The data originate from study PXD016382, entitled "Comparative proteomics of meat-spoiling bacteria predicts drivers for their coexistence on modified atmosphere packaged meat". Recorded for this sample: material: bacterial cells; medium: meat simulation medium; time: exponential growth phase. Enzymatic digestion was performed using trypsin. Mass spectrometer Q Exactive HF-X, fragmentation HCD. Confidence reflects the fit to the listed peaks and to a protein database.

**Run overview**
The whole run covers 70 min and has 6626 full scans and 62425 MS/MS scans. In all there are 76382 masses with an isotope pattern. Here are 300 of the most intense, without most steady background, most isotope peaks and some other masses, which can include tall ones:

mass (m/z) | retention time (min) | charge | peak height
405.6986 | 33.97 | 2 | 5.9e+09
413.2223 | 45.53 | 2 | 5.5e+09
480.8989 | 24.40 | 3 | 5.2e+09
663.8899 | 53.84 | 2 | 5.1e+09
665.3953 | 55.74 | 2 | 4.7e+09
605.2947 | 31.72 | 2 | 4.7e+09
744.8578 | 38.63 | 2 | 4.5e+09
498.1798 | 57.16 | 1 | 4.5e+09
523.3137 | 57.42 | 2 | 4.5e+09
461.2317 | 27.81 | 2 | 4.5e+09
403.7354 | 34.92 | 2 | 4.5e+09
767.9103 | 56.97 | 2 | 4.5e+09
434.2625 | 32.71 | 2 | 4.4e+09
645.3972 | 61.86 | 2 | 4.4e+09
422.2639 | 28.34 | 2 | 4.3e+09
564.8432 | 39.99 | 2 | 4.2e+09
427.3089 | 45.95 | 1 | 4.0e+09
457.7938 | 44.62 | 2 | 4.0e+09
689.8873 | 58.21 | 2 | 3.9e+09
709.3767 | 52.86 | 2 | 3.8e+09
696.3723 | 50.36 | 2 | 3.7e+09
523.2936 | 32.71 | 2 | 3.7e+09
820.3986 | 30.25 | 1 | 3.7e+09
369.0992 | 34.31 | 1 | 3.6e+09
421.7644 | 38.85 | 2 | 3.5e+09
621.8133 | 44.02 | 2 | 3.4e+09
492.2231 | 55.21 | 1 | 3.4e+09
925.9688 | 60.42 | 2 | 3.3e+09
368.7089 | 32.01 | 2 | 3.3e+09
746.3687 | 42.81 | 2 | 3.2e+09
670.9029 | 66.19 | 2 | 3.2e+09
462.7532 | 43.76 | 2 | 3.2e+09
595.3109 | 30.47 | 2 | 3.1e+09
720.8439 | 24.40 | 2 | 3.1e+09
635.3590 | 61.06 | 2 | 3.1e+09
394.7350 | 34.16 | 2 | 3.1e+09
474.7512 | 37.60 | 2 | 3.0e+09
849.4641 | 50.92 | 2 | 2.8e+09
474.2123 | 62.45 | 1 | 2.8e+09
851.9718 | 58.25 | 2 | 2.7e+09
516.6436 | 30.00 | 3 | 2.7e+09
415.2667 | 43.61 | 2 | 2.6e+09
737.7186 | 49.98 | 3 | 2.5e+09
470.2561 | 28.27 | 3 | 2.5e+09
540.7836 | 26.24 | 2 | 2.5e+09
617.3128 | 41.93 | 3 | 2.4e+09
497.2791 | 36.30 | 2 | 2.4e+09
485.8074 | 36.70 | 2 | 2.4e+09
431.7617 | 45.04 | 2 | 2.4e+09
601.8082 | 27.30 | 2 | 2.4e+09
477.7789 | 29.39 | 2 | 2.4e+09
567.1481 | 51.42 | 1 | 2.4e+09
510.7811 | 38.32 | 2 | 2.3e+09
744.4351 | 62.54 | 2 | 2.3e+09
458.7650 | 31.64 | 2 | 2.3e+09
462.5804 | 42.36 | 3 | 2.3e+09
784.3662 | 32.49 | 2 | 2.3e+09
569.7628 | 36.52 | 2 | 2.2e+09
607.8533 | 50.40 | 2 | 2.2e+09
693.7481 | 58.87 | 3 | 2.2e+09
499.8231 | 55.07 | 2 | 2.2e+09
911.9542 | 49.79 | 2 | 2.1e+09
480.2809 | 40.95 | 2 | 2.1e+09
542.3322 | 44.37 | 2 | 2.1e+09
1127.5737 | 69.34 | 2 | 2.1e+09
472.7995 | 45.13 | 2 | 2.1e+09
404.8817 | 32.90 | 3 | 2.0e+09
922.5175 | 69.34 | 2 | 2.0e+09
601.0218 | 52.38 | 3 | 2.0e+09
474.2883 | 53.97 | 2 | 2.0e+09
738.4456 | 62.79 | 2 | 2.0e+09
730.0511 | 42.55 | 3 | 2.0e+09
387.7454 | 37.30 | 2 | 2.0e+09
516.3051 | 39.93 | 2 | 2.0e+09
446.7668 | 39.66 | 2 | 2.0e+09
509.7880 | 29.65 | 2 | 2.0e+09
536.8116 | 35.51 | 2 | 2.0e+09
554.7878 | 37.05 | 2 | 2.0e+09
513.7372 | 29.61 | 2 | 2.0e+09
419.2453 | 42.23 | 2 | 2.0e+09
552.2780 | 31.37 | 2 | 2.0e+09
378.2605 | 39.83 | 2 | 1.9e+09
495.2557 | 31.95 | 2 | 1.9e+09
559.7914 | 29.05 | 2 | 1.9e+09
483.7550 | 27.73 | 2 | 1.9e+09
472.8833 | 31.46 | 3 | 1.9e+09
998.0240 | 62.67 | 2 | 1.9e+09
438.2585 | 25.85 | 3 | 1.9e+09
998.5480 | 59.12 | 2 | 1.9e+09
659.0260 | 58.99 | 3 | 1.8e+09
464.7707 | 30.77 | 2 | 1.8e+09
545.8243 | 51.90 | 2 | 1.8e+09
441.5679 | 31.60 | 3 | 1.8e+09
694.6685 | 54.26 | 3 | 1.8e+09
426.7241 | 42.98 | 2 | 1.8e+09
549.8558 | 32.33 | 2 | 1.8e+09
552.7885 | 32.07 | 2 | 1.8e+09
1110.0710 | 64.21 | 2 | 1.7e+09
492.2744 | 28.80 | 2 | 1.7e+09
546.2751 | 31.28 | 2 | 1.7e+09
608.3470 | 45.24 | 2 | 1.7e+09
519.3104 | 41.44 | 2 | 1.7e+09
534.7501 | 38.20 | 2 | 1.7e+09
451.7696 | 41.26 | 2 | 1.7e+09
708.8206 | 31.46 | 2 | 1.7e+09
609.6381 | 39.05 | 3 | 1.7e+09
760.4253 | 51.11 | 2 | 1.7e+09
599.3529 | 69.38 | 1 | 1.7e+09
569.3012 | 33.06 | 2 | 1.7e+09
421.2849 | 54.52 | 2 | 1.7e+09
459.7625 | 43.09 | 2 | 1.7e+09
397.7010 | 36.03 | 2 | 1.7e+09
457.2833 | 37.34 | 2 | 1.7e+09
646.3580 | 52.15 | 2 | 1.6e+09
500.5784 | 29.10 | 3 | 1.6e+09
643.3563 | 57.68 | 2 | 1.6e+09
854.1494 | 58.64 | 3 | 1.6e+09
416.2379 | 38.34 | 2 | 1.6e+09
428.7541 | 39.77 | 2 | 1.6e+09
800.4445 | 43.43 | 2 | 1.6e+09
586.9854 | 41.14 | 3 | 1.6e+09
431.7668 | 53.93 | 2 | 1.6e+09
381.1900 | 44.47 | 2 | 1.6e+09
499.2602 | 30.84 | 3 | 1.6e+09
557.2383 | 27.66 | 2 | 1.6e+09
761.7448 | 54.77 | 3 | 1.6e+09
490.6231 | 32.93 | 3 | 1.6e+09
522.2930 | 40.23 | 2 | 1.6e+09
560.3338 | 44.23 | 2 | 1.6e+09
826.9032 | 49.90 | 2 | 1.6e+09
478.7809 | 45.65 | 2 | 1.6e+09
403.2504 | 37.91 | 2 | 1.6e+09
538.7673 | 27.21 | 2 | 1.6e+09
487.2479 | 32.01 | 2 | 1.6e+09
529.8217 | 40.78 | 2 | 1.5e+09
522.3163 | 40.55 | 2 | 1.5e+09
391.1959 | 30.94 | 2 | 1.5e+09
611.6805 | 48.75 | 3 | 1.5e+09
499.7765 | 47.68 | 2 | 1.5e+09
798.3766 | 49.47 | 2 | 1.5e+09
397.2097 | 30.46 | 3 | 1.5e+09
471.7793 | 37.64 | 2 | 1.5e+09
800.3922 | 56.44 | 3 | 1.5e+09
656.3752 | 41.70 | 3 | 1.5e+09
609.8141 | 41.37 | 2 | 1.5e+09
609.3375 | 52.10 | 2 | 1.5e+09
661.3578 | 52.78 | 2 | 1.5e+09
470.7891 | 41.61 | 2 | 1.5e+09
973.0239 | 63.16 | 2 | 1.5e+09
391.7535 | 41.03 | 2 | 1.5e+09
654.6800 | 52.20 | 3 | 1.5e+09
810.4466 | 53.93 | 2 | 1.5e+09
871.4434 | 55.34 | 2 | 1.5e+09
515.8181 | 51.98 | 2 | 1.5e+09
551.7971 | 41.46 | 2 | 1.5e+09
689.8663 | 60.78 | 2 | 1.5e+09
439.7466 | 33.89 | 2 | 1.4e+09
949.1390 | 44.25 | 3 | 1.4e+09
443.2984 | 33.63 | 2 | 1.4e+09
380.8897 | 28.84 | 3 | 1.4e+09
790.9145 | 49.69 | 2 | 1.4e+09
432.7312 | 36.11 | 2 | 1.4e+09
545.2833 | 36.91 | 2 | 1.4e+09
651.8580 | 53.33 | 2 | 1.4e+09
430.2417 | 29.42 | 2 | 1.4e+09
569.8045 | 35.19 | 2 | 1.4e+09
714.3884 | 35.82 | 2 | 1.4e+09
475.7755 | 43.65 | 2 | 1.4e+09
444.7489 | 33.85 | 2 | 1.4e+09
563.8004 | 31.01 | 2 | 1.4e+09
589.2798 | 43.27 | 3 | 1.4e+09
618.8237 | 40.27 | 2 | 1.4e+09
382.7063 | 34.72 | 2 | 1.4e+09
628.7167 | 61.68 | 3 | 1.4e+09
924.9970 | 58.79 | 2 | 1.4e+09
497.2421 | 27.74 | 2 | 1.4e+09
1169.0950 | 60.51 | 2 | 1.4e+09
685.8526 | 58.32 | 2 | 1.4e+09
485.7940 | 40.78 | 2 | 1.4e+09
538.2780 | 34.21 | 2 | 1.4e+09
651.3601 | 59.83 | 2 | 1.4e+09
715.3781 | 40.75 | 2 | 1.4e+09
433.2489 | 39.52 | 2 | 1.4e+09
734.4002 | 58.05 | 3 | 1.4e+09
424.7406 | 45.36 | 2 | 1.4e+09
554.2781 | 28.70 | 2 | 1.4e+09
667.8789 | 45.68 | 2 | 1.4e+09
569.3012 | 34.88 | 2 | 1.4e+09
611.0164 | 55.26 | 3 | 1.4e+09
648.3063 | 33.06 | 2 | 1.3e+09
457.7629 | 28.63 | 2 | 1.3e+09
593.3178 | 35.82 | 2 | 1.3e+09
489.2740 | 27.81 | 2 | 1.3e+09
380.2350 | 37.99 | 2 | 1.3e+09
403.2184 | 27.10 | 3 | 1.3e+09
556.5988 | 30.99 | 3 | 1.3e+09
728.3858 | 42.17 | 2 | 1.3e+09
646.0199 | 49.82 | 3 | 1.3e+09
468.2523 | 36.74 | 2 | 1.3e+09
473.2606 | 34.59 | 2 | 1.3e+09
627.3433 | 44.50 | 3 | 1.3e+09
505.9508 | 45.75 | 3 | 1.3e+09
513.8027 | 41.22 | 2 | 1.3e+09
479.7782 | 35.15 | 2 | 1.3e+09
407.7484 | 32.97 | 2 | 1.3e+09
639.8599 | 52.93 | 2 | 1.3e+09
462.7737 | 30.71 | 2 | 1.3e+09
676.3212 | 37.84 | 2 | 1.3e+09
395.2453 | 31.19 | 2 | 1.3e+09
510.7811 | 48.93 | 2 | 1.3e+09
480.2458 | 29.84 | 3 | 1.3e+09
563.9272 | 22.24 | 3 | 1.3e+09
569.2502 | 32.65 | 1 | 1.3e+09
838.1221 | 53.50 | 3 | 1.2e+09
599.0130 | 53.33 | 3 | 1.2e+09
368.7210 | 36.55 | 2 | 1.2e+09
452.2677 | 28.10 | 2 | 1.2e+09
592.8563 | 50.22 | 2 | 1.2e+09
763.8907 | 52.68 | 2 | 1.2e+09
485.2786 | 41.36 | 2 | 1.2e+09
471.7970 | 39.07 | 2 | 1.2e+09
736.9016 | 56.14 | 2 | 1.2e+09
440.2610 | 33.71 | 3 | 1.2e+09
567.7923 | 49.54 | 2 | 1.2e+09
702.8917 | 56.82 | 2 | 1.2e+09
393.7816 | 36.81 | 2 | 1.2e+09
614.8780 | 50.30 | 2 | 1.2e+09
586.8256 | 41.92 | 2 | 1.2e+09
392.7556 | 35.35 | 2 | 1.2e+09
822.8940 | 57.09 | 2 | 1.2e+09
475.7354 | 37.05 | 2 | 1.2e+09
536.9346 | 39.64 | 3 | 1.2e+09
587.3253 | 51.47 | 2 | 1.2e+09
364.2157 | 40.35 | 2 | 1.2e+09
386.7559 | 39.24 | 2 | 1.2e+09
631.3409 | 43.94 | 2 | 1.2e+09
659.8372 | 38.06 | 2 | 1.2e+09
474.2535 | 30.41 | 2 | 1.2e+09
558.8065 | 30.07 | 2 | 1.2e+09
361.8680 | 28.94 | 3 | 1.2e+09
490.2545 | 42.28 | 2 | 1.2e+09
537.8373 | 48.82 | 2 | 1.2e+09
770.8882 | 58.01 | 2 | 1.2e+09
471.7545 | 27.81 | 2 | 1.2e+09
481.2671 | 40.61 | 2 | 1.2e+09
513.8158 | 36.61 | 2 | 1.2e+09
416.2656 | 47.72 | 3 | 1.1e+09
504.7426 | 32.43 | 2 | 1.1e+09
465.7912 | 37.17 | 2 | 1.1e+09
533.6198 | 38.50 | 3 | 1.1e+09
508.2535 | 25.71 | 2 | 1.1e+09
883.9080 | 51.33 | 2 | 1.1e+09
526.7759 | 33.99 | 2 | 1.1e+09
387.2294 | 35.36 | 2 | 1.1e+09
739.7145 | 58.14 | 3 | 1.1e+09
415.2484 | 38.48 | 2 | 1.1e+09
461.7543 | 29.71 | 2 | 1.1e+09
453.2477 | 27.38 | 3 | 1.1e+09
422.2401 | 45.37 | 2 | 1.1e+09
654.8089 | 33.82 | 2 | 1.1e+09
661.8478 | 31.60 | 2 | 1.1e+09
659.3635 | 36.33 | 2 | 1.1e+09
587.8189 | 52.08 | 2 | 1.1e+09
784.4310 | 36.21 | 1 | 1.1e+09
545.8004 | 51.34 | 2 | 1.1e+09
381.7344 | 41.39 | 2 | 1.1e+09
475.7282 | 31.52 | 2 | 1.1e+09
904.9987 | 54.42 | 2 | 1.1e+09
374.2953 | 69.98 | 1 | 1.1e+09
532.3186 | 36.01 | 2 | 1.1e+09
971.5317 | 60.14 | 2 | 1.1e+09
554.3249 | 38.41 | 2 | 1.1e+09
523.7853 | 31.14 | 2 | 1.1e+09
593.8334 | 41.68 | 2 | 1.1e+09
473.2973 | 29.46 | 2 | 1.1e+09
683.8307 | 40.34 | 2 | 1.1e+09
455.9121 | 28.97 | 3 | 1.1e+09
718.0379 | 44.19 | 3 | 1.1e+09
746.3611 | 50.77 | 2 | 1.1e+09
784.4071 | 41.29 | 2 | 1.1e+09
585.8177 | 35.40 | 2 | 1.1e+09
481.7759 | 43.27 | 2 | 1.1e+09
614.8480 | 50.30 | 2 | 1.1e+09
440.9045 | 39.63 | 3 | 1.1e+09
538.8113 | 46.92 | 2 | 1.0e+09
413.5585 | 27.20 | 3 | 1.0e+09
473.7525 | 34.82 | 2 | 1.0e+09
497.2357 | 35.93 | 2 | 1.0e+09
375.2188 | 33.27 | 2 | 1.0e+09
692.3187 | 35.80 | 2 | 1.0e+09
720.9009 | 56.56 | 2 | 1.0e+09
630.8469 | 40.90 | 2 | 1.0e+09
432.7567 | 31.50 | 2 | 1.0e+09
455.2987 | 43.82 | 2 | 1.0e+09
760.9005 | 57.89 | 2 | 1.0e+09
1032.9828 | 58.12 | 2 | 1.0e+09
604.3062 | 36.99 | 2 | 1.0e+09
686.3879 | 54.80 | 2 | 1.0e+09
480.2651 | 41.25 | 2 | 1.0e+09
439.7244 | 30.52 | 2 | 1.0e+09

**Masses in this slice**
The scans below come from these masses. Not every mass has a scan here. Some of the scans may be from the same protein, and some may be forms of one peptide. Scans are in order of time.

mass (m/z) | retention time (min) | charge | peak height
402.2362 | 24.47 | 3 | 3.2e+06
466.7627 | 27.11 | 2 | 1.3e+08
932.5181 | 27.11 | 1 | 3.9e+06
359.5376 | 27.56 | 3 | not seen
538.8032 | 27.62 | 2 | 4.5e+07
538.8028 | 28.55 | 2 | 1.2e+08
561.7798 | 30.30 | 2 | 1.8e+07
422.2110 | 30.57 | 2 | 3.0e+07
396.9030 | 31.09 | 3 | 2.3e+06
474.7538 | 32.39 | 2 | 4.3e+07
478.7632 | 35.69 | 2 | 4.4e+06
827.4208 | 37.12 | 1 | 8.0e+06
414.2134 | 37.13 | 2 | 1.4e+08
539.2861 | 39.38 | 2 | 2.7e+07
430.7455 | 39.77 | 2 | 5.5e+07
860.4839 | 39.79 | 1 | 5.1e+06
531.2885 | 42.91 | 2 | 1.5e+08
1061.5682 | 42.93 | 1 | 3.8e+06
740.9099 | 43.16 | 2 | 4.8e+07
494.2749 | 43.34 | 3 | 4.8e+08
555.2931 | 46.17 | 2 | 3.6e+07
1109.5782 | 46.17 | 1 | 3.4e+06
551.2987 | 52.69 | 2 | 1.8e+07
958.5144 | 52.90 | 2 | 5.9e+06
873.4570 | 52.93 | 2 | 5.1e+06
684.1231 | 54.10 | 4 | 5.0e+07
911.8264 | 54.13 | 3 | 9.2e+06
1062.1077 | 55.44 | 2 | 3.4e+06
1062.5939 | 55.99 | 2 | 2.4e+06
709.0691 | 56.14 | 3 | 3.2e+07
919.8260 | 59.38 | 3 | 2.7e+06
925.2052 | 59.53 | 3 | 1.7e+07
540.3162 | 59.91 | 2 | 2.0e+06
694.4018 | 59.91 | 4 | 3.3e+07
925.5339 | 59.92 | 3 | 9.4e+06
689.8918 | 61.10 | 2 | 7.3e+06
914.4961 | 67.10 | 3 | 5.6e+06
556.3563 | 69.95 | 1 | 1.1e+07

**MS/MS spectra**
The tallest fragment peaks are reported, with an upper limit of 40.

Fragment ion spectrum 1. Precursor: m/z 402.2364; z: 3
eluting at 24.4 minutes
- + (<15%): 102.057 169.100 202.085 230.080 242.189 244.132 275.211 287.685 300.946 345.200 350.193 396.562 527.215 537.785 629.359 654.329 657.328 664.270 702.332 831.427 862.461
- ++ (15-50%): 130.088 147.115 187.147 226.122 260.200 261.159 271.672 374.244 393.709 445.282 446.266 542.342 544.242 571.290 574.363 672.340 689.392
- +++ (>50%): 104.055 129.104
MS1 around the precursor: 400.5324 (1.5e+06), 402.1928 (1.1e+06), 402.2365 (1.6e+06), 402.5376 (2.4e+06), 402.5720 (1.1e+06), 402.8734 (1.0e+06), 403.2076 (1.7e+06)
Peptide call: KTITDEEIKK, high
Peak assignments:
147.115,y1
275.211,y2
862.461,y7
130.088,y1-17
629.359,y5-17
396.562,prec-17^3

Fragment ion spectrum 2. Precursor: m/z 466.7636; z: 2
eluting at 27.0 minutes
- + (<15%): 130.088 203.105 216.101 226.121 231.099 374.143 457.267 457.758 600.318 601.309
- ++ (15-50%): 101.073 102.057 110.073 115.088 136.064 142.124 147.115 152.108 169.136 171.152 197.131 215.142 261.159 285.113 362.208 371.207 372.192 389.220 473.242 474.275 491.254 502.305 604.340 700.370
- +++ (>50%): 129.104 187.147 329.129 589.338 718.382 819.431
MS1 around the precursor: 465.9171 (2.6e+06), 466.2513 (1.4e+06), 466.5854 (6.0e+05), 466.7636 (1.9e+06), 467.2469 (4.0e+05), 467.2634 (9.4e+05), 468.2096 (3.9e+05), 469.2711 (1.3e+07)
Peptide call: LTESIQNK, very high
Peak assignments:
147.115,y1
261.159,y2
389.220,y3
502.305,y4
589.338,y5
718.382,y6
819.431,y7
215.142,b2
129.104,y1-18
130.088,y1-17
371.207,y3-18
372.192,y3-17
700.370,y6-18
197.131,b2-18
187.147,a2
457.758,prec-18^2
203.105,int(TE-28)
231.099,int(TE)
101.073,immonium Q
102.057,immonium E

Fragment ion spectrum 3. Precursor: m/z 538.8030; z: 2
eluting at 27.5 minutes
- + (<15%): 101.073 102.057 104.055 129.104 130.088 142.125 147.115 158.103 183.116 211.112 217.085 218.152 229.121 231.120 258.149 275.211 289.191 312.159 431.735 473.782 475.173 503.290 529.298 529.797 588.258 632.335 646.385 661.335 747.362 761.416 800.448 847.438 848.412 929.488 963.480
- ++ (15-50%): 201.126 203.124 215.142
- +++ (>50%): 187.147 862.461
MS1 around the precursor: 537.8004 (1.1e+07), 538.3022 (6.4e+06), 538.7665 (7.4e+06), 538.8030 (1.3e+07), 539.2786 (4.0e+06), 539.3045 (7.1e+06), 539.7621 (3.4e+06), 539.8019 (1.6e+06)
Compared with scan 1, this peptide measures about 128.10 Da lighter. Shared peaks include that scan's y1, y2 and y7.
Peptide call: TITDEEIKK, very high
Peak assignments:
147.115,y1
275.211,y2
646.385,y5
761.416,y6
862.461,y7
431.735,y7^2
215.142,b2
129.104,y1-18
130.088,y1-17
187.147,a2
529.797,prec-18^2
217.085,int(TD)
475.173,int(TDEE)
102.057,immonium E
Probable co-eluting peptide: EVTDEDVAAK (2+, m/z 538.77): y2 218.152, b2 229.121, y3 289.191, y5 503.290, y6 632.335, y7 747.362, y8 848.412

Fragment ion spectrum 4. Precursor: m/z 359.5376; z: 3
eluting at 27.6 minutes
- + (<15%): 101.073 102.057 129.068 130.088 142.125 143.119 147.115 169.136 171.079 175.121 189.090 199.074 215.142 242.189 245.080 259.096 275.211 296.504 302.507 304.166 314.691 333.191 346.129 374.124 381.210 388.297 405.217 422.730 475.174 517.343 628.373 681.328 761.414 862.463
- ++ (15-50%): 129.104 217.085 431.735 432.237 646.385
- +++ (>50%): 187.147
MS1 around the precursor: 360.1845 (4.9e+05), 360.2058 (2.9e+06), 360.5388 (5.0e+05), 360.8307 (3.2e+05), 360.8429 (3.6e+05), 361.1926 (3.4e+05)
Same neutral mass as scan 3, in a different charge state and at about the same time. The peaks in common include that scan's b2, y1, y2, y5, y6, y7 and y7^2.
Peptide call: TITDEEIKK, very high
Peak assignments:
147.115,y1
275.211,y2
388.297,y3
517.343,y4
646.385,y5
761.414,y6
381.210,y6^2
862.463,y7
431.735,y7^2
215.142,b2
129.104,y1-18
130.088,y1-17
628.373,y5-18
314.691,y5-18^2
422.730,y7-18^2
187.147,a2
189.090,int(TD-28)
199.074,int(TD-18)
217.085,int(TD)
242.189,int(IK)
245.080,int(DE)
259.096,int(EE)
346.129,int(TDE)
374.124,int(DEE)
475.174,int(TDEE)
102.057,immonium E
432.237,y7^2 isotope

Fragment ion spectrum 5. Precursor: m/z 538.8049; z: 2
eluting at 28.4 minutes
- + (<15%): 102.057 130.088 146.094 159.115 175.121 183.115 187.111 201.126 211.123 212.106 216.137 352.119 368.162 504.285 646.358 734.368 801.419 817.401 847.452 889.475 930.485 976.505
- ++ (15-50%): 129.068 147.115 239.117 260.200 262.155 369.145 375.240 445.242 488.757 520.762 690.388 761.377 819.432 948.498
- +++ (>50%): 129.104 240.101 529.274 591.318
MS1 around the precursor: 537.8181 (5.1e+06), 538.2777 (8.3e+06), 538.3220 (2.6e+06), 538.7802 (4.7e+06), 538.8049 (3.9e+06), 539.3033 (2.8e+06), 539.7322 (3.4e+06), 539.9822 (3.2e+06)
Peptide call: KTITDEEIK, high
Peak assignments:
147.115,y1
260.200,y2
734.368,y6
847.452,y7
948.498,y8
817.401,b7
930.485,b8
129.104,y1-18
130.088,y1-17
102.057,immonium E
Probable co-eluting peptide: QQEVSEISR (2+, m/z 538.28): y1 175.121, y2 262.155, y3 375.240, y4 504.285, y5 591.318, y6 690.388, y7 819.432

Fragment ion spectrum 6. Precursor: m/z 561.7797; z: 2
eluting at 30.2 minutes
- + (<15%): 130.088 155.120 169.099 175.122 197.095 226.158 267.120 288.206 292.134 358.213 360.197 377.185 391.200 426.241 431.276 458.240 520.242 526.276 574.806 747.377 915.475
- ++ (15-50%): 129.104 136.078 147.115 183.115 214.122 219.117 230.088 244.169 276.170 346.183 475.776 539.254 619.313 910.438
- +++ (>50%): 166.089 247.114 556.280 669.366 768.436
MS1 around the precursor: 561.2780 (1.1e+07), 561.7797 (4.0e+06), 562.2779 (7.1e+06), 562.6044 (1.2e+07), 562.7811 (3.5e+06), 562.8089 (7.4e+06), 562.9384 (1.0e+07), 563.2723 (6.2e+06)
Peptide call: no confident match

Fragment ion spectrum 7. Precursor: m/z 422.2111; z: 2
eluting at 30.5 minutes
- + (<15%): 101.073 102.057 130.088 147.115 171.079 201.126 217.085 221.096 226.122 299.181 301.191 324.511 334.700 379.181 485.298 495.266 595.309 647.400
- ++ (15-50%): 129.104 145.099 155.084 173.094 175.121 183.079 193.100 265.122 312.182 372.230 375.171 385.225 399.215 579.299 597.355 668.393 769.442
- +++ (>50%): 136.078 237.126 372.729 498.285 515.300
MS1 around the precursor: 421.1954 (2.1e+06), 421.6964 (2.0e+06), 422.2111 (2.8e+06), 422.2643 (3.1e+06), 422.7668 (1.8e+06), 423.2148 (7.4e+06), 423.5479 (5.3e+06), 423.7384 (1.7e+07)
Peptide call: TYSLGM[Oxidation]R, high
Peak assignments:
175.121,y1
379.181,y3
579.299,y5
265.122,b2
237.126,a2
136.078,immonium Y

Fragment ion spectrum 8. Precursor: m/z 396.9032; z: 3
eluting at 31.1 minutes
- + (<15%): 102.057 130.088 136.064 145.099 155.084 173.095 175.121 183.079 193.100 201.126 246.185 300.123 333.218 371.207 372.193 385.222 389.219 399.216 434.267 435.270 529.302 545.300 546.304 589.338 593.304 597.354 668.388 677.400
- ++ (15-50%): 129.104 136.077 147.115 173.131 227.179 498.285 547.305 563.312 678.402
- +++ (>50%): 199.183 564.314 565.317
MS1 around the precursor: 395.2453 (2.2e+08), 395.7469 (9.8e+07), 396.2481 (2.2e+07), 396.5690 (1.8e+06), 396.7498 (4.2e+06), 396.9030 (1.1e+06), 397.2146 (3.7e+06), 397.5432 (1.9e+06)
Peptide call: VRLTESIQNK via the M+1 peak, low
Peak assignments:
147.115,y1
389.219,y3
589.338,y5
130.088,y1-17
372.193,y3-17

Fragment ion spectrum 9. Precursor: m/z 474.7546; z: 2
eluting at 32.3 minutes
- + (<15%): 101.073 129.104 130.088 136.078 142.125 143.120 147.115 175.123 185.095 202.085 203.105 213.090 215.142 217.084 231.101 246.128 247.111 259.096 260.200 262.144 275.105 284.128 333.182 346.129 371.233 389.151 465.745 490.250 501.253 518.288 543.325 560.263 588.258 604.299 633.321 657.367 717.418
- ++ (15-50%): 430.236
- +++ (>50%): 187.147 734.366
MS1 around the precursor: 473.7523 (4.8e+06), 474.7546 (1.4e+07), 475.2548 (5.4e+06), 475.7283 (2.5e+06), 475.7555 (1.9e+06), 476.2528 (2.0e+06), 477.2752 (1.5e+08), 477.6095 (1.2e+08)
Against scan 4, the neutral mass is about 128.10 Da lighter. Recurring here: that scan's b2 and y1. Moved by the same mass: that scan's y3 to 260.200 (y2 here), y5 to 518.288 (y4 here), y6 to 633.321 (y5 here), y7 to 734.366 (y6 here).
Peptide call: TITDEEIK, very high
Peak assignments:
147.115,y1
260.200,y2
518.288,y4
633.321,y5
734.366,y6
215.142,b2
560.263,b5
129.104,y1-18
130.088,y1-17
371.233,y3-18
187.147,a2
465.745,prec-18^2
217.084,int(TD)
231.101,int(EE-28)
259.096,int(EE)
346.129,int(TDE)

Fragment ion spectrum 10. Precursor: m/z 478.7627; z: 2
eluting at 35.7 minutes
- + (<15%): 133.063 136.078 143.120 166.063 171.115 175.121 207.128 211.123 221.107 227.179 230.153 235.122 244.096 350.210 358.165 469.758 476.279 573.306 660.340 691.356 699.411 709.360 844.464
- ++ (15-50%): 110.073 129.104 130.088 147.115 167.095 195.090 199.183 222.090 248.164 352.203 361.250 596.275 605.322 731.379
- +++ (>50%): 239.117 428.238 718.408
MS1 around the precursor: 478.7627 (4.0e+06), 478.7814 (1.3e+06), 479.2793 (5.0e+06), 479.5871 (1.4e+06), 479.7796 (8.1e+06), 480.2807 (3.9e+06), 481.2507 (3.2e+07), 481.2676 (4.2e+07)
Peptide call: THIEDLTK, very high
Peak assignments:
147.115,y1
248.164,y2
361.250,y3
476.279,y4
605.322,y5
718.408,y6
428.238,y7^2
239.117,b2
352.203,b3
596.275,b5
709.360,b6
129.104,y1-18
130.088,y1-17
230.153,y2-18
221.107,b2-18
691.356,b6-18
211.123,a2
469.758,prec-18^2
358.165,int(IED)
110.073,immonium H

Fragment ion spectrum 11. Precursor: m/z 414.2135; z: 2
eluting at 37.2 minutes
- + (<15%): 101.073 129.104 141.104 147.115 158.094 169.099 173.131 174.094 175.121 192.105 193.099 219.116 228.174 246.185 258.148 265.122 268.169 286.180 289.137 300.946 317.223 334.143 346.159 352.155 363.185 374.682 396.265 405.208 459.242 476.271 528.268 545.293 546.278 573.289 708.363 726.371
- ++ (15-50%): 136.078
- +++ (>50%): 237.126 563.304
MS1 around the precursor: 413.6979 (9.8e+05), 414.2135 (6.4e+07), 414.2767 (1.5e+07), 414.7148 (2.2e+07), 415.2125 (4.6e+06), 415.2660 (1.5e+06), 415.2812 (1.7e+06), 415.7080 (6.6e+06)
Against scan 7, the neutral mass is about 16.00 Da lighter. The peaks in common include scan 7's b2 and y1. Moved by the same mass: scan 7's y3 to 363.185, y5 to 563.304.
Peptide call: TYSLGMR, very high
Peak assignments:
175.121,y1
363.185,y3
476.271,y4
563.304,y5
726.371,y6
265.122,b2
352.155,b3
158.094,y1-17
289.137,y2-17
346.159,y3-17
459.242,y4-17
545.293,y5-18
546.278,y5-17
708.363,y6-18
334.143,b3-18
237.126,a2
405.208,prec-18^2
258.148,int(SLG)
136.078,immonium Y

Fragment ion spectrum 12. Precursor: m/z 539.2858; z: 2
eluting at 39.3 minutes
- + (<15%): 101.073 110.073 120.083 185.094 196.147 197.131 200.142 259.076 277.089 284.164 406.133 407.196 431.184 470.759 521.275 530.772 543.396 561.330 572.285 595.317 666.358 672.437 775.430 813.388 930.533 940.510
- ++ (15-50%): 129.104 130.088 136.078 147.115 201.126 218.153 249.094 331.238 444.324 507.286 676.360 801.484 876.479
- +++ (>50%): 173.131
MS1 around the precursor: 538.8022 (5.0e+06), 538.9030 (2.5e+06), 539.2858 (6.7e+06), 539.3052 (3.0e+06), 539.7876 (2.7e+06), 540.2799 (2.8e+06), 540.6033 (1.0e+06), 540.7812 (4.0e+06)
Peptide call: M[Oxidation]EEEVLLAK, very high
Peak assignments:
147.115,y1
218.153,y2
331.238,y3
444.324,y4
543.396,y5
672.437,y6
801.484,y7
930.533,y8
277.089,b2
406.133,b3
129.104,y1-18
130.088,y1-17
200.142,y2-18
201.126,y2-17
259.076,b2-18
249.094,a2
507.286,prec-64^2
530.772,prec-17^2

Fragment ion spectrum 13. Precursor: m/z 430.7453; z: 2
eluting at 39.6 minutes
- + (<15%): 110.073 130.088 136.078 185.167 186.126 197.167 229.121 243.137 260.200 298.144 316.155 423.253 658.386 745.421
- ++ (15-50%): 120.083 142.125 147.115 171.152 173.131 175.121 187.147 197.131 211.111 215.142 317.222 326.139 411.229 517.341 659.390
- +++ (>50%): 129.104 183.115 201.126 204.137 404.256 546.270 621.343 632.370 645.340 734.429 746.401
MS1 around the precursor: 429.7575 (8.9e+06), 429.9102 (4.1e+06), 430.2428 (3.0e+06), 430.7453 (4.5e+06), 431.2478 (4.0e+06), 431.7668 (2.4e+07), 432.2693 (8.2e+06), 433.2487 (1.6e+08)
Peptide call: EVDISIGK, very high
Peak assignments:
147.115,y1
204.137,y2
317.222,y3
404.256,y4
517.341,y5
632.370,y6
229.121,b2
129.104,y1-18
130.088,y1-17
186.126,y2-18
211.111,b2-18
326.139,b3-18
201.126,a2
316.155,a3

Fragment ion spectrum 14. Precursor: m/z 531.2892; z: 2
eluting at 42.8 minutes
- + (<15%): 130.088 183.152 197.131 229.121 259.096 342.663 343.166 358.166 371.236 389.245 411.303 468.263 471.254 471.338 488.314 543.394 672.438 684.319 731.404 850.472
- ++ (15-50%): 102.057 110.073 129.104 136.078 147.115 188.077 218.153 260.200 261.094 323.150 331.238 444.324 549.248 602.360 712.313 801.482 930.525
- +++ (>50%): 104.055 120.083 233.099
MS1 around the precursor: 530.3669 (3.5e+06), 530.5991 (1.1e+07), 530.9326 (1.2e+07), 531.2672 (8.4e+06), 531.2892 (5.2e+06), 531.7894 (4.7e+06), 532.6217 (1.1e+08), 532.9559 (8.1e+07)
Compared with scan 12, this peptide measures about 15.99 Da lighter. Shared peaks include that scan's y1, y2, y3, y4, y5, y6, y7 and y8. Shifted by that mass: scan 12's b2 to 261.094.
Peptide call: MEEEVLLAK, very high
Peak assignments:
147.115,y1
218.153,y2
331.238,y3
444.324,y4
543.394,y5
672.438,y6
801.482,y7
930.525,y8
261.094,b2
129.104,y1-18
130.088,y1-17
233.099,a2
229.121,int(EV)
259.096,int(EE)
358.166,int(EEV)
471.254,int(EEVL)
102.057,immonium E
104.055,immonium M

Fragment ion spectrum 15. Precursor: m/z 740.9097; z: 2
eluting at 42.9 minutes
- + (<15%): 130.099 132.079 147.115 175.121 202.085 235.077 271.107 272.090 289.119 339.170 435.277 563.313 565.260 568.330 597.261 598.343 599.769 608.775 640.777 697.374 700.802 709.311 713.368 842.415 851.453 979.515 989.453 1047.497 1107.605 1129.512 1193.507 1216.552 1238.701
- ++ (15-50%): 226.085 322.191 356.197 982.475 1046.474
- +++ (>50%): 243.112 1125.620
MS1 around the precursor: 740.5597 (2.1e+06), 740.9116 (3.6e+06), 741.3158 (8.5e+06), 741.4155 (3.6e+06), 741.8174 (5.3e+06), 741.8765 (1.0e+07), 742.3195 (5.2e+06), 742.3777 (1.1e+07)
Peptide call: NQIPAFIEHGVQK, high
Peak assignments:
147.115,y1
568.330,y5
697.374,y6
1125.620,y10
563.313,y10^2
1238.701,y11
243.112,b2
356.197,b3
1107.605,y10-18
226.085,b2-17
339.170,b3-17
Probable co-eluting peptide: SNSM[Oxidation]GM[Oxidation]EDYIFR (2+, m/z 741.32): y1 175.121, b2 202.085, b3 289.119, y2 322.191, y3 435.277, y4 598.343, y5 713.368, y6 842.415, y7 989.453, y8 1046.474, y9 1193.507

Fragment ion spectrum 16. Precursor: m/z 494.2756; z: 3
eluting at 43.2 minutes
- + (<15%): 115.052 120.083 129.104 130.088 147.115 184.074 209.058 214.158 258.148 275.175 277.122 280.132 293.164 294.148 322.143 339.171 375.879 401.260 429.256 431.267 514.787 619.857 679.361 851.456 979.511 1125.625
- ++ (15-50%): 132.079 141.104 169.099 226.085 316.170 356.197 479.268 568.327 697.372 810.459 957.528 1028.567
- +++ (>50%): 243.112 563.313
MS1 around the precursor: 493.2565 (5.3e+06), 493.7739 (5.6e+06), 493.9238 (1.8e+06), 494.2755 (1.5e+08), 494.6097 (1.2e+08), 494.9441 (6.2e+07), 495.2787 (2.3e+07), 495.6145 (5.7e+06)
The same neutral mass as scan 15, in a different charge state and at about the same time. Recurring here: that scan's b2, b3, y1, y5, y6, y10 and y10^2.
Peptide call: NQIPAFIEHGVQK, very high
Peak assignments:
147.115,y1
275.175,y2
431.267,y4
568.327,y5
697.372,y6
810.459,y7
957.528,y8
479.268,y8^2
1028.567,y9
514.787,y9^2
1125.625,y10
563.313,y10^2
375.879,y10^3
619.857,y11^2
243.112,b2
356.197,b3
129.104,y1-18
130.088,y1-17
258.148,y2-17
679.361,y6-18
226.085,b2-17
339.171,b3-17
141.104,int(PA-28)
169.099,int(PA)
316.170,int(PAF)
429.256,int(IPAF)
120.083,immonium F

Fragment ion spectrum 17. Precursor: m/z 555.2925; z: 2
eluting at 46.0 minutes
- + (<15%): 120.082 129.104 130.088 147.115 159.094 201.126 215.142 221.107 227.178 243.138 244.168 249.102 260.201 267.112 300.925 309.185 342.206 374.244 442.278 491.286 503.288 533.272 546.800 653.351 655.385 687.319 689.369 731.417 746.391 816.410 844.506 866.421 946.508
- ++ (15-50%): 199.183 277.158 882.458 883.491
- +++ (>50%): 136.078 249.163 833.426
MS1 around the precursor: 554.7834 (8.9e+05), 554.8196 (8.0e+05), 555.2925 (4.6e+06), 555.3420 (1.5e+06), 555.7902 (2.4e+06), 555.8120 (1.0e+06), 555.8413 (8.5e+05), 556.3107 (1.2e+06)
Peptide call: YLSGWENLK, very high
Peak assignments:
147.115,y1
260.201,y2
374.244,y3
503.288,y4
689.369,y5
746.391,y6
833.426,y7
946.508,y8
277.158,b2
129.104,y1-18
130.088,y1-17
249.163,a2
201.126,int(LS)
136.078,immonium Y
159.094,immonium W

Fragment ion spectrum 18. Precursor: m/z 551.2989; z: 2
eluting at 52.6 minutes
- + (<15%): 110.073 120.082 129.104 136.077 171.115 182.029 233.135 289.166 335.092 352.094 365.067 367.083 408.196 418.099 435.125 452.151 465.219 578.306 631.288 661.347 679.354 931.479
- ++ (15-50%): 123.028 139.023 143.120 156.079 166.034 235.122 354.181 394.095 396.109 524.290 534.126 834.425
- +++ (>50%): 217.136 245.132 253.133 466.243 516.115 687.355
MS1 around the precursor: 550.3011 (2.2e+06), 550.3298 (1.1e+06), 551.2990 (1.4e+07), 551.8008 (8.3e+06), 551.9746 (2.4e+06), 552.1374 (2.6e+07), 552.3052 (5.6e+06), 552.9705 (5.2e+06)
Peptide call: GIPFYGITPH, very high
Peak assignments:
156.079,y1
253.133,y2
354.181,y3
524.290,y5
687.355,y6
834.425,y7
931.479,y8
466.243,y8^2
171.115,b2
578.306,b5
235.122,y2-18
143.120,a2
217.136,int(PF-28)
245.132,int(PF)
408.196,int(PFY)
465.219,int(PFYG)
679.354,int(PFYGIT)
110.073,immonium H
120.082,immonium F
136.077,immonium Y

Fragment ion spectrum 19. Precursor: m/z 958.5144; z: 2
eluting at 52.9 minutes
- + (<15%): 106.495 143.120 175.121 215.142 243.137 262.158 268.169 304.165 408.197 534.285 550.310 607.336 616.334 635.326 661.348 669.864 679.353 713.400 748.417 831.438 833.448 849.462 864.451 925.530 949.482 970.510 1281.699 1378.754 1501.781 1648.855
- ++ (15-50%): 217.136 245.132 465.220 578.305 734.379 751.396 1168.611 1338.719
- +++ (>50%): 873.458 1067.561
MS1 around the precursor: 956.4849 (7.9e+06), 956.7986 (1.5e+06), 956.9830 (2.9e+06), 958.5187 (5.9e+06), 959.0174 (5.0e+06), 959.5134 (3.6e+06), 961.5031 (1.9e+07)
Relative to scan 18, the neutral mass is about 814.43 Da heavier. Shared peaks include that scan's b5. Moved by the same mass: scan 18's y1 to 970.510 (y8 here), y2 to 1067.561 (y9 here), y3 to 1168.611 (y10 here), y5 to 1338.719 (y12 here), y6 to 1501.781 (y13 here).
Peptide call: GIPFYGITPHVSTLEER, very high
Peak assignments:
175.121,y1
304.165,y2
734.379,y6
833.448,y7
970.510,y8
1067.561,y9
534.285,y9^2
1168.611,y10
1281.699,y11
1338.719,y12
669.864,y12^2
1501.781,y13
751.396,y13^2
1648.855,y14
873.458,y15^2
268.169,b3
578.305,b5
635.326,b6
748.417,b7
849.462,b8
661.348,y12-17^2
864.451,y15-18^2
143.120,a2
550.310,a5
607.336,a6
215.142,int(IT)
217.136,int(PF-28)
243.137,int(LE)
245.132,int(PF)
408.197,int(PFY)
465.220,int(PFYG)
679.353,int(PFYGIT)

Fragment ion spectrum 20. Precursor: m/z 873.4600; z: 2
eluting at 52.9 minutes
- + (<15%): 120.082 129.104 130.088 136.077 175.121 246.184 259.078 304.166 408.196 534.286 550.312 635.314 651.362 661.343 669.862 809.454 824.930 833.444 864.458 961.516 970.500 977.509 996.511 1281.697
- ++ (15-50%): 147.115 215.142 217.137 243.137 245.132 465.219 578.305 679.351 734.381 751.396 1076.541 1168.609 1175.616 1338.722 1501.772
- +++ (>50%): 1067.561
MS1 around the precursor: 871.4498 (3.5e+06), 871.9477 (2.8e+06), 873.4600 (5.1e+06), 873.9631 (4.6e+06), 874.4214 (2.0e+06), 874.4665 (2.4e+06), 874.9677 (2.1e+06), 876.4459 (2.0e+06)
Against scan 19, the neutral mass is about 170.11 Da lighter. Recurring here: that scan's y9, y9^2, y10, y11, y12, y12^2, y13 and y13^2. Moved by the same mass: scan 19's b5 to 408.196 (b3 here), b6 to 465.219 (b4 here), b7 to 578.305 (b5 here), b8 to 679.351 (b6 here).
Peptide call: PFYGITPHVSTLEER, very high
Peak assignments:
175.121,y1
304.166,y2
734.381,y6
833.444,y7
970.500,y8
1067.561,y9
534.286,y9^2
1168.609,y10
1281.697,y11
1338.722,y12
669.862,y12^2
1501.772,y13
751.396,y13^2
824.930,y14^2
245.132,b2
408.196,b3
465.219,b4
578.305,b5
679.351,b6
661.343,b6-18
217.137,a2
550.312,a5
651.362,a6
864.458,prec-18^2
215.142,int(IT)
243.137,int(LE)
120.082,immonium F
136.077,immonium Y

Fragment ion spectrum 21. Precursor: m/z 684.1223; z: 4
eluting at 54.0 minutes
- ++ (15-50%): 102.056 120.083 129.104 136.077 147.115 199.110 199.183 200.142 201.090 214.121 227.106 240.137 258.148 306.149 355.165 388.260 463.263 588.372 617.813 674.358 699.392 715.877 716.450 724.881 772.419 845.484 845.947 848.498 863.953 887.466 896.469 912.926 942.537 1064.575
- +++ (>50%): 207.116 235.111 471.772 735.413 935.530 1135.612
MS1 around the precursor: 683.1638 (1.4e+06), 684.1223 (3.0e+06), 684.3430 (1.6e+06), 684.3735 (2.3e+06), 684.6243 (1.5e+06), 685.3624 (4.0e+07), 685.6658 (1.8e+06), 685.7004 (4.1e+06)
Peptide call: ADEKPENSLLHITIETPEQSLLQK, high
Peak assignments:
147.115,y1
388.260,y3
845.484,y7
942.537,y8
471.772,y8^2
617.813,b11^2
674.358,b12^2
724.881,b13^2
845.947,b15^2
896.469,b16^2
129.104,y1-18
258.148,y2-17
463.263,y8-17^2
715.877,b13-18^2
772.419,b14-18^2
887.466,b16-18^2
355.165,int(PEQ)
102.056,immonium E

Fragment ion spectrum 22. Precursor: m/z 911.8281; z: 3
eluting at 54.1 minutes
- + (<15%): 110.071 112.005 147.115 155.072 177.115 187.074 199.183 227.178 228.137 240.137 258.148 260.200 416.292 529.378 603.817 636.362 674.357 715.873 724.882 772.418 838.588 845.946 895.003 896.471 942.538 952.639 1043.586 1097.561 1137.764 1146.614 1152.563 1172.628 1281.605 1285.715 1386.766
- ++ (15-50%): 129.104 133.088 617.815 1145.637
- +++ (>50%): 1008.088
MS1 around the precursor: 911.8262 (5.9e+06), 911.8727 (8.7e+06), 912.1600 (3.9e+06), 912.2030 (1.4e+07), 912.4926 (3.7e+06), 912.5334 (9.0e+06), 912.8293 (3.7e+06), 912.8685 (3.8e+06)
Same neutral mass as scan 21, in a different charge state and at about the same time. Recurring here: that scan's b11^2, b12^2, b13^2, b15^2, b16^2, y1 and y8.
Peptide call: ADEKPENSLLHITIETPEQSLLQK, high
Peak assignments:
147.115,y1
942.538,y8
1043.586,y9
1172.628,y10
1285.715,y11
1386.766,y12
1145.637,y20^2
187.074,b2
1097.561,b10
617.815,b11^2
674.357,b12^2
724.882,b13^2
845.946,b15^2
896.471,b16^2
129.104,y1-18
258.148,y2-17
715.873,b13-18^2
772.418,b14-18^2
110.071,immonium H

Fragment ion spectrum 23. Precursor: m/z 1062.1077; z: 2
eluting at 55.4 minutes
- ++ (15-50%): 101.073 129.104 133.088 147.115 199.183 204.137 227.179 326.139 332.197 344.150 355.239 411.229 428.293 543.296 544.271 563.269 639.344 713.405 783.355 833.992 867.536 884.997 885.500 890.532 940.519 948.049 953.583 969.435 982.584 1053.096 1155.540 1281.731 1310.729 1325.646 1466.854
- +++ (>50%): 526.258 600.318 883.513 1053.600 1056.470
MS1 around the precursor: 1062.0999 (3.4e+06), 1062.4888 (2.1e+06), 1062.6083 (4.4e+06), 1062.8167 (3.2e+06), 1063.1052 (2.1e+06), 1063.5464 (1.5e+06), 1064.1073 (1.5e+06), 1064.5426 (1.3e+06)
Peptide call: EVDISIGKGEIVGLLGPNGAGK, very high
Peak assignments:
147.115,y1
204.137,y2
332.197,y4
543.296,y6
600.318,y7
713.405,y8
883.513,y10
982.584,y11
1281.731,y14
1466.854,y16
833.992,y18^2
890.532,y19^2
948.049,y20^2
344.150,b3
544.271,b5
129.104,y1-18
326.139,b3-18
526.258,b5-18
639.344,b6-18
1053.096,prec-18^2
1053.600,prec-17^2
199.183,int(LL-28)
227.179,int(LL)

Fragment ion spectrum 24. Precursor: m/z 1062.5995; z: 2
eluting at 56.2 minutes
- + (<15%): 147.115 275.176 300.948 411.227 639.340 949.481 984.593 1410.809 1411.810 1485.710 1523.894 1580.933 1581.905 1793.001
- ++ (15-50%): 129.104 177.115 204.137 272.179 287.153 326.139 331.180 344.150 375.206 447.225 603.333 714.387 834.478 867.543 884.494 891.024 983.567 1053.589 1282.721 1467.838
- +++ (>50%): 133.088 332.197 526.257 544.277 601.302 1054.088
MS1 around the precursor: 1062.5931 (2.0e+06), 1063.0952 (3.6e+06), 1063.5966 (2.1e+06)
Compared with scan 23, the neutral mass is about 0.98 Da heavier. Shared peaks include scan 23's b3, y1, y2 and y4. Moved by the same mass: scan 23's y6 to 544.277, y7 to 601.302, y8 to 714.387, y10 to 884.494, y11 to 983.567.
Peptide call: EVDISIGKGEIVGLLGPN[Deamidated]GAGK, very high
Peak assignments:
147.115,y1
204.137,y2
275.176,y3
332.197,y4
447.225,y5
544.277,y6
601.302,y7
714.387,y8
884.494,y10
983.567,y11
1282.721,y14
1467.838,y16
834.478,y18^2
891.024,y19^2
344.150,b3
1410.809,b14
1523.894,b15
1793.001,b18
129.104,y1-18
326.139,b3-18
526.257,b5-18
639.340,b6-18
1053.589,prec-18^2
1054.088,prec-17^2
1411.810,b14 isotope

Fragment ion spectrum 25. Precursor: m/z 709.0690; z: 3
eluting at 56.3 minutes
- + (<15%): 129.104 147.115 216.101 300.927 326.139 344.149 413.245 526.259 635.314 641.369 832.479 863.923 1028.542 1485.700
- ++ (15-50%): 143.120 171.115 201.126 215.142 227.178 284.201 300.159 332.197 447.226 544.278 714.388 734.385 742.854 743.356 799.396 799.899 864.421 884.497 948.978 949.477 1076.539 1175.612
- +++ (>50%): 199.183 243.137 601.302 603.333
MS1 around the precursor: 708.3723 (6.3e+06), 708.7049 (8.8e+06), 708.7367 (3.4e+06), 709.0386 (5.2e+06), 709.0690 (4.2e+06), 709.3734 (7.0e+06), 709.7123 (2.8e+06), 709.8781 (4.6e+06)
Peptide call: EVDISIGKGEIVGLLGPN[Deamidated]GAGK via the M+1 peak, moderate
Peak assignments:
147.115,y1
332.197,y4
447.226,y5
544.278,y6
601.302,y7
714.388,y8
884.497,y10
344.149,b3
1028.542,b10
129.104,y1-18
326.139,b3-18
526.259,b5-18
201.126,a2
284.201,int(GLL)
300.159,int(GEI)

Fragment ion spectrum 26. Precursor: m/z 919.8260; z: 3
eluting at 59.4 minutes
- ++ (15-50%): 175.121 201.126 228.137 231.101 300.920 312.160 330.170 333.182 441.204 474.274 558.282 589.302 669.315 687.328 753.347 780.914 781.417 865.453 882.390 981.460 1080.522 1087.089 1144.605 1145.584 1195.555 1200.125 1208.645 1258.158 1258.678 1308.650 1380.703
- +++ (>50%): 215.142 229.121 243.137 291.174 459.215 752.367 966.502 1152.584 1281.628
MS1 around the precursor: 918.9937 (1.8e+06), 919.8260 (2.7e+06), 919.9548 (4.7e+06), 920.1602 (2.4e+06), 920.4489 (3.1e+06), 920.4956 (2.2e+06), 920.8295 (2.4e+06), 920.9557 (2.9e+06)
Peptide call: EIVQDGTSILISSHLLSEM[Oxidation]ELLADK, low
Peak assignments:
333.182,y3
1087.089,y20^2
1144.605,y21^2
1258.158,y23^2
243.137,b2
1200.125,y22-17^2
215.142,a2
Probable co-eluting peptide: VETEVEWTLYDLADR (2+, m/z 919.95): y1 175.121, b2 229.121, b3 330.170, b4 459.215, y4 474.274, b5 558.282, y5 589.302, b6 687.328, y6 752.367, y7 865.453, y8 966.502, y9 1152.584, y10 1281.628, y11 1380.703

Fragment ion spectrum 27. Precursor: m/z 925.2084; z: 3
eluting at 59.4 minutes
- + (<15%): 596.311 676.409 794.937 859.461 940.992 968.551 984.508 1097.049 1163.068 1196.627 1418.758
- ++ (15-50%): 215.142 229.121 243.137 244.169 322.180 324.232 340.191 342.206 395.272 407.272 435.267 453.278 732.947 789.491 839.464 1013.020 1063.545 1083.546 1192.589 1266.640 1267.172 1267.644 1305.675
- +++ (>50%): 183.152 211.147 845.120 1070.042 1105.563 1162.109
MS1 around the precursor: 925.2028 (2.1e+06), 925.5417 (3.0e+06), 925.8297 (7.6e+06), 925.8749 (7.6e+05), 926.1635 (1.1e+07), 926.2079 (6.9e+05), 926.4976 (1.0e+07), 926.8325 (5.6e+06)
Peptide call: LGIAQAIIHHPSLLILDEPLNGVDPK, low
Peak assignments:
244.169,y2
839.464,y8
1083.546,y10
1196.627,y11
676.409,b13^2
732.947,b14^2
789.491,b15^2
Probable co-eluting peptide: ELPIIANGSYEGLLLEHPSVYAYAR (3+, m/z 925.83): b2 243.137, b3 340.191, b4 453.278, y9 1063.545, y10 1192.589, y11 1305.675, y12 1418.758

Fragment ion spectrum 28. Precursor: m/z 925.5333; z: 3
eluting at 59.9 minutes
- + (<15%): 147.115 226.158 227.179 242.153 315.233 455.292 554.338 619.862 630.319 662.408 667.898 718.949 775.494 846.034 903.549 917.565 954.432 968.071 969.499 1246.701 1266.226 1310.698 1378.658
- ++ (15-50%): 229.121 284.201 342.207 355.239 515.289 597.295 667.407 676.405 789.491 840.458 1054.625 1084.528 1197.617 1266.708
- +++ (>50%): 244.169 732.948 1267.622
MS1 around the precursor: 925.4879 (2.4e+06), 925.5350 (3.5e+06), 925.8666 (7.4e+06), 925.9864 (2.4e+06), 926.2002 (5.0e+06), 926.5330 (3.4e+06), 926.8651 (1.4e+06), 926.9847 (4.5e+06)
Peptide call: LGIAQAIIHHPSLLILDEPLN[Deamidated]GVDPK, very high
Peak assignments:
147.115,y1
244.169,y2
515.289,y5
630.319,y6
840.458,y8
969.499,y9
1084.528,y10
1197.617,y11
1310.698,y12
284.201,b3
355.239,b4
554.338,b6
917.565,b9
1054.625,b10
619.862,b12^2
676.405,b13^2
732.948,b14^2
789.491,b15^2
846.034,b16^2
903.549,b17^2
968.071,b18^2
226.158,y2-18
667.898,b13-17^2
227.179,int(II)
229.121,int(LD)
242.153,int(GIA)
342.207,int(ILD)
455.292,int(LILD)
597.295,int(PLN[Deamidated]GVD)

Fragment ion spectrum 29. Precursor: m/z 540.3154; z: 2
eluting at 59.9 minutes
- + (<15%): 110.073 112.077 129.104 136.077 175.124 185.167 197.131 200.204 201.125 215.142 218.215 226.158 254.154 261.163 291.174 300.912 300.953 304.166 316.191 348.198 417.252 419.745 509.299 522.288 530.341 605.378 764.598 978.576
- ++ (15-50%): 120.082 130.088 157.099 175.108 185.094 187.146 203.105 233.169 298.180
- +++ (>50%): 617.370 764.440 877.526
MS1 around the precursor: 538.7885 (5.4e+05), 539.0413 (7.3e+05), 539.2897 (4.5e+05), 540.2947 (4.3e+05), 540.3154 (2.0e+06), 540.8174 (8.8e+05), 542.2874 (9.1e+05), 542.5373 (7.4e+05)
Peptide call: TTLFSLLER, very high
Peak assignments:
304.166,y2
417.252,y3
530.341,y4
617.370,y5
764.440,y6
877.526,y7
978.576,y8
203.105,b2
316.191,b3
185.094,b2-18
298.180,b3-18
175.108,a2
187.146,int(TL-28)
197.131,int(TL-18)
201.125,int(SL)
215.142,int(TL)
233.169,int(LF-28)
261.163,int(LF)
348.198,int(LFS)
120.082,immonium F

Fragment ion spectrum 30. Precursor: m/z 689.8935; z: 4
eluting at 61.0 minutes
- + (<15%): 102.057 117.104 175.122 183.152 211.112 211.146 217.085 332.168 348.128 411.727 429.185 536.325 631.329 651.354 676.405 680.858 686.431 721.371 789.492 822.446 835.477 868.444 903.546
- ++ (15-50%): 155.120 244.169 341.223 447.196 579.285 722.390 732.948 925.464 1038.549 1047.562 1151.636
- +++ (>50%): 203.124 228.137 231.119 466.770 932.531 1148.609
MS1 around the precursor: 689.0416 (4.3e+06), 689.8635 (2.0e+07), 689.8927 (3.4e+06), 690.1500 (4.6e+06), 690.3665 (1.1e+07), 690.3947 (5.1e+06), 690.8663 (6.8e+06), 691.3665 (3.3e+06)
Peptide call: LGIAQAIIHHPSLLILDEPLN[Ammonia-loss]GVDPK, very low
Peak assignments:
244.169,y2
822.446,y8
411.727,y8^2
676.405,b13^2
732.948,b14^2
789.492,b15^2
903.546,b17^2
536.325,b6-18
102.057,immonium E

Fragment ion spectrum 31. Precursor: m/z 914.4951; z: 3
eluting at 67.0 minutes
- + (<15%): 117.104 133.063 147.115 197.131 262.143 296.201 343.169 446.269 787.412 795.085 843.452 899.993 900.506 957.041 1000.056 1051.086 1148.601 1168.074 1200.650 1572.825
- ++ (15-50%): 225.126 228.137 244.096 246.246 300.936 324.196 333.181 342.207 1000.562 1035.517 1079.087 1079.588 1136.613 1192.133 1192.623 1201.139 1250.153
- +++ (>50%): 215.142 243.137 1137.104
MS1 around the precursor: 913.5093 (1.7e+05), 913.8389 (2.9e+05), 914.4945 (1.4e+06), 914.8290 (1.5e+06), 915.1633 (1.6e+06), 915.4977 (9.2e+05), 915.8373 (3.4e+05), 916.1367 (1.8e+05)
Peptide call: EIVQDGTSILISSHLLSEMELLADK, very high
Peak assignments:
147.115,y1
262.143,y2
333.181,y3
446.269,y4
1035.517,y9
1148.601,y10
1572.825,y14
843.452,y15^2
899.993,y16^2
1000.056,y18^2
1079.087,y20^2
1136.613,y21^2
243.137,b2
342.207,b3
1192.133,y22-17^2
225.126,b2-18
324.196,b3-18
215.142,a2
228.137,int(VQ)
244.096,int(QD)
1079.588,y20^2 isotope
1137.104,y21^2 isotope

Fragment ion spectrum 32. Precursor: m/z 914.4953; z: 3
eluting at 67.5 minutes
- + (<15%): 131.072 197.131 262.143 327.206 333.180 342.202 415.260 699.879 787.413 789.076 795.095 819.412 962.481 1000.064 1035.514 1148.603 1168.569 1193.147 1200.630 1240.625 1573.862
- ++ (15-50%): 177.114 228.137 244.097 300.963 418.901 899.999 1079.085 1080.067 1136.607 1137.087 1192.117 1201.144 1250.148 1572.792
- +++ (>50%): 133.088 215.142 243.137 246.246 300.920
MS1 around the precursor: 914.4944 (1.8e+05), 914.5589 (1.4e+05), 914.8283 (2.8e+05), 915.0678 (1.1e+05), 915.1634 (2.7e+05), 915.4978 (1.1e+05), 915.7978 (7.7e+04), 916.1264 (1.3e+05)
Same precursor as scan 31 and at about the same time. Shared peaks include that scan's y3, y9, y10, y14, y16^2, y18^2, y20^2 and y21^2.
Peptide call: EIVQDGTSILISSHLLSEMELLADK, high
Peak assignments:
262.143,y2
333.180,y3
1035.514,y9
1148.603,y10
699.879,y12^2
1572.792,y14
899.999,y16^2
1000.064,y18^2
1079.085,y20^2
1136.607,y21^2
1200.630,y22^2
1250.148,y23^2
243.137,b2
342.202,b3
1192.117,y22-17^2
215.142,a2
415.260,int(TSIL)

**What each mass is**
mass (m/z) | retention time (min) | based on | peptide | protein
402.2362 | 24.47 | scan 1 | KTITDEEIKK | ABC transporter ATP-binding protein (A0AAW9K749)
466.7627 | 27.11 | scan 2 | LTESIQNK | ABC transporter ATP-binding protein (A0AAW9K749)
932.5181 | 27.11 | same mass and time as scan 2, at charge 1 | LTESIQNK | ABC transporter ATP-binding protein (A0AAW9K749)
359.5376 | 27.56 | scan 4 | TITDEEIKK | ABC transporter ATP-binding protein (A0AAW9K749)
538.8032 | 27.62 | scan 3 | TITDEEIKK | ABC transporter ATP-binding protein (A0AAW9K749)
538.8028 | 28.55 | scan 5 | KTITDEEIK | ABC transporter ATP-binding protein (A0AAW9K749)
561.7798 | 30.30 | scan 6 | unknown | -
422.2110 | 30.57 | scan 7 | TYSLGM[Oxidation]R | ABC transporter ATP-binding protein (A0AAW9K749)
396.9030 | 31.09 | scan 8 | VRLTESIQNK via the M+1 peak (uncertain) | ABC transporter ATP-binding protein (A0AAW9K749), if the peptide is right
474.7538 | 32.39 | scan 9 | TITDEEIK | ABC transporter ATP-binding protein (A0AAW9K749)
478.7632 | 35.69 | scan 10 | THIEDLTK | ABC transporter ATP-binding protein (A0AAW9K749)
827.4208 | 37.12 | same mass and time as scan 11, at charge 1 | TYSLGMR | ABC transporter ATP-binding protein (A0AAW9K749)
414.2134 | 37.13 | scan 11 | TYSLGMR | ABC transporter ATP-binding protein (A0AAW9K749)
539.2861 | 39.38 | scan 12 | M[Oxidation]EEEVLLAK | ABC transporter ATP-binding protein (A0AAW9K749)
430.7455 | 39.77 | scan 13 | EVDISIGK | ABC transporter ATP-binding protein (A0AAW9K749)
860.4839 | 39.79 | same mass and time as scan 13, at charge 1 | EVDISIGK | ABC transporter ATP-binding protein (A0AAW9K749)
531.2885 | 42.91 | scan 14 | MEEEVLLAK | ABC transporter ATP-binding protein (A0AAW9K749)
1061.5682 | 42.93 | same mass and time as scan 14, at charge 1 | MEEEVLLAK | ABC transporter ATP-binding protein (A0AAW9K749)
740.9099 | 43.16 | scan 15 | NQIPAFIEHGVQK | ABC transporter ATP-binding protein (A0AAW9K749)
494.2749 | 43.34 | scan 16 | NQIPAFIEHGVQK | ABC transporter ATP-binding protein (A0AAW9K749)
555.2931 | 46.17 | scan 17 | YLSGWENLK | ABC transporter ATP-binding protein (A0AAW9K749)
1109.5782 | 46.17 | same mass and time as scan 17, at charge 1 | YLSGWENLK | ABC transporter ATP-binding protein (A0AAW9K749)
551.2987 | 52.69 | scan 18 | GIPFYGITPH | ABC transporter ATP-binding protein (A0AAW9K749)
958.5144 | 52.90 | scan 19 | GIPFYGITPHVSTLEER | ABC transporter ATP-binding protein (A0AAW9K749)
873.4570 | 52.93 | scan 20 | PFYGITPHVSTLEER | ABC transporter ATP-binding protein (A0AAW9K749)
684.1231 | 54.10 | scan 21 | ADEKPENSLLHITIETPEQSLLQK | ABC transporter ATP-binding protein (A0AAW9K749)
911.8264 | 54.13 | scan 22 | ADEKPENSLLHITIETPEQSLLQK | ABC transporter ATP-binding protein (A0AAW9K749)
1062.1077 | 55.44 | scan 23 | EVDISIGKGEIVGLLGPNGAGK | ABC transporter ATP-binding protein (A0AAW9K749)
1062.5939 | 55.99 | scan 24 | EVDISIGKGEIVGLLGPN[Deamidated]GAGK | ABC transporter ATP-binding protein (A0AAW9K749)
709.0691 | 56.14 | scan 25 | EVDISIGKGEIVGLLGPN[Deamidated]GAGK via the M+1 peak (uncertain) | ABC transporter ATP-binding protein (A0AAW9K749), if the peptide is right
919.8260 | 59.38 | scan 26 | EIVQDGTSILISSHLLSEM[Oxidation]ELLADK (uncertain) | ABC transporter ATP-binding protein (A0AAW9K749), if the peptide is right
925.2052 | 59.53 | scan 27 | LGIAQAIIHHPSLLILDEPLNGVDPK (uncertain) | ABC transporter ATP-binding protein (A0AAW9K749), if the peptide is right
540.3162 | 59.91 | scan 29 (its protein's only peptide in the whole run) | TTLFSLLER | ABC transporter ATP-binding protein (A0AAW9JUJ3) (rests on one peptide)
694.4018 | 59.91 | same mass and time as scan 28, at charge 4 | LGIAQAIIHHPSLLILDEPLN[Deamidated]GVDPK | ABC transporter ATP-binding protein (A0AAW9K749)
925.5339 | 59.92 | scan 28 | LGIAQAIIHHPSLLILDEPLN[Deamidated]GVDPK | ABC transporter ATP-binding protein (A0AAW9K749)
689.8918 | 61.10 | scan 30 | LGIAQAIIHHPSLLILDEPLN[Ammonia-loss]GVDPK (only a guess) | ABC transporter ATP-binding protein (A0AAW9K749), if the peptide is right
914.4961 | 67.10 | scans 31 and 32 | EIVQDGTSILISSHLLSEMELLADK | ABC transporter ATP-binding protein (A0AAW9K749)
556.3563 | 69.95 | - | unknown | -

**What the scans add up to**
- Scans 1, 2, 3, 4, 5, 7, 9, 10, 11, 12, 13, 14, 15, 16, 17, 18, 19, 20, 21, 22, 23, 24, 28, 31 and 32: 18 peptides of ABC transporter ATP-binding protein (RAK27_10390, A0AAW9K749). These scans cover residues 1-9, 23-44, 92-100, 108-117, 124-131, 134-140, 143-168, 179-203, 213-244 and 268-297 of its 308 residues. Scans 8, 25, 26, 27 and 30 may belong here too.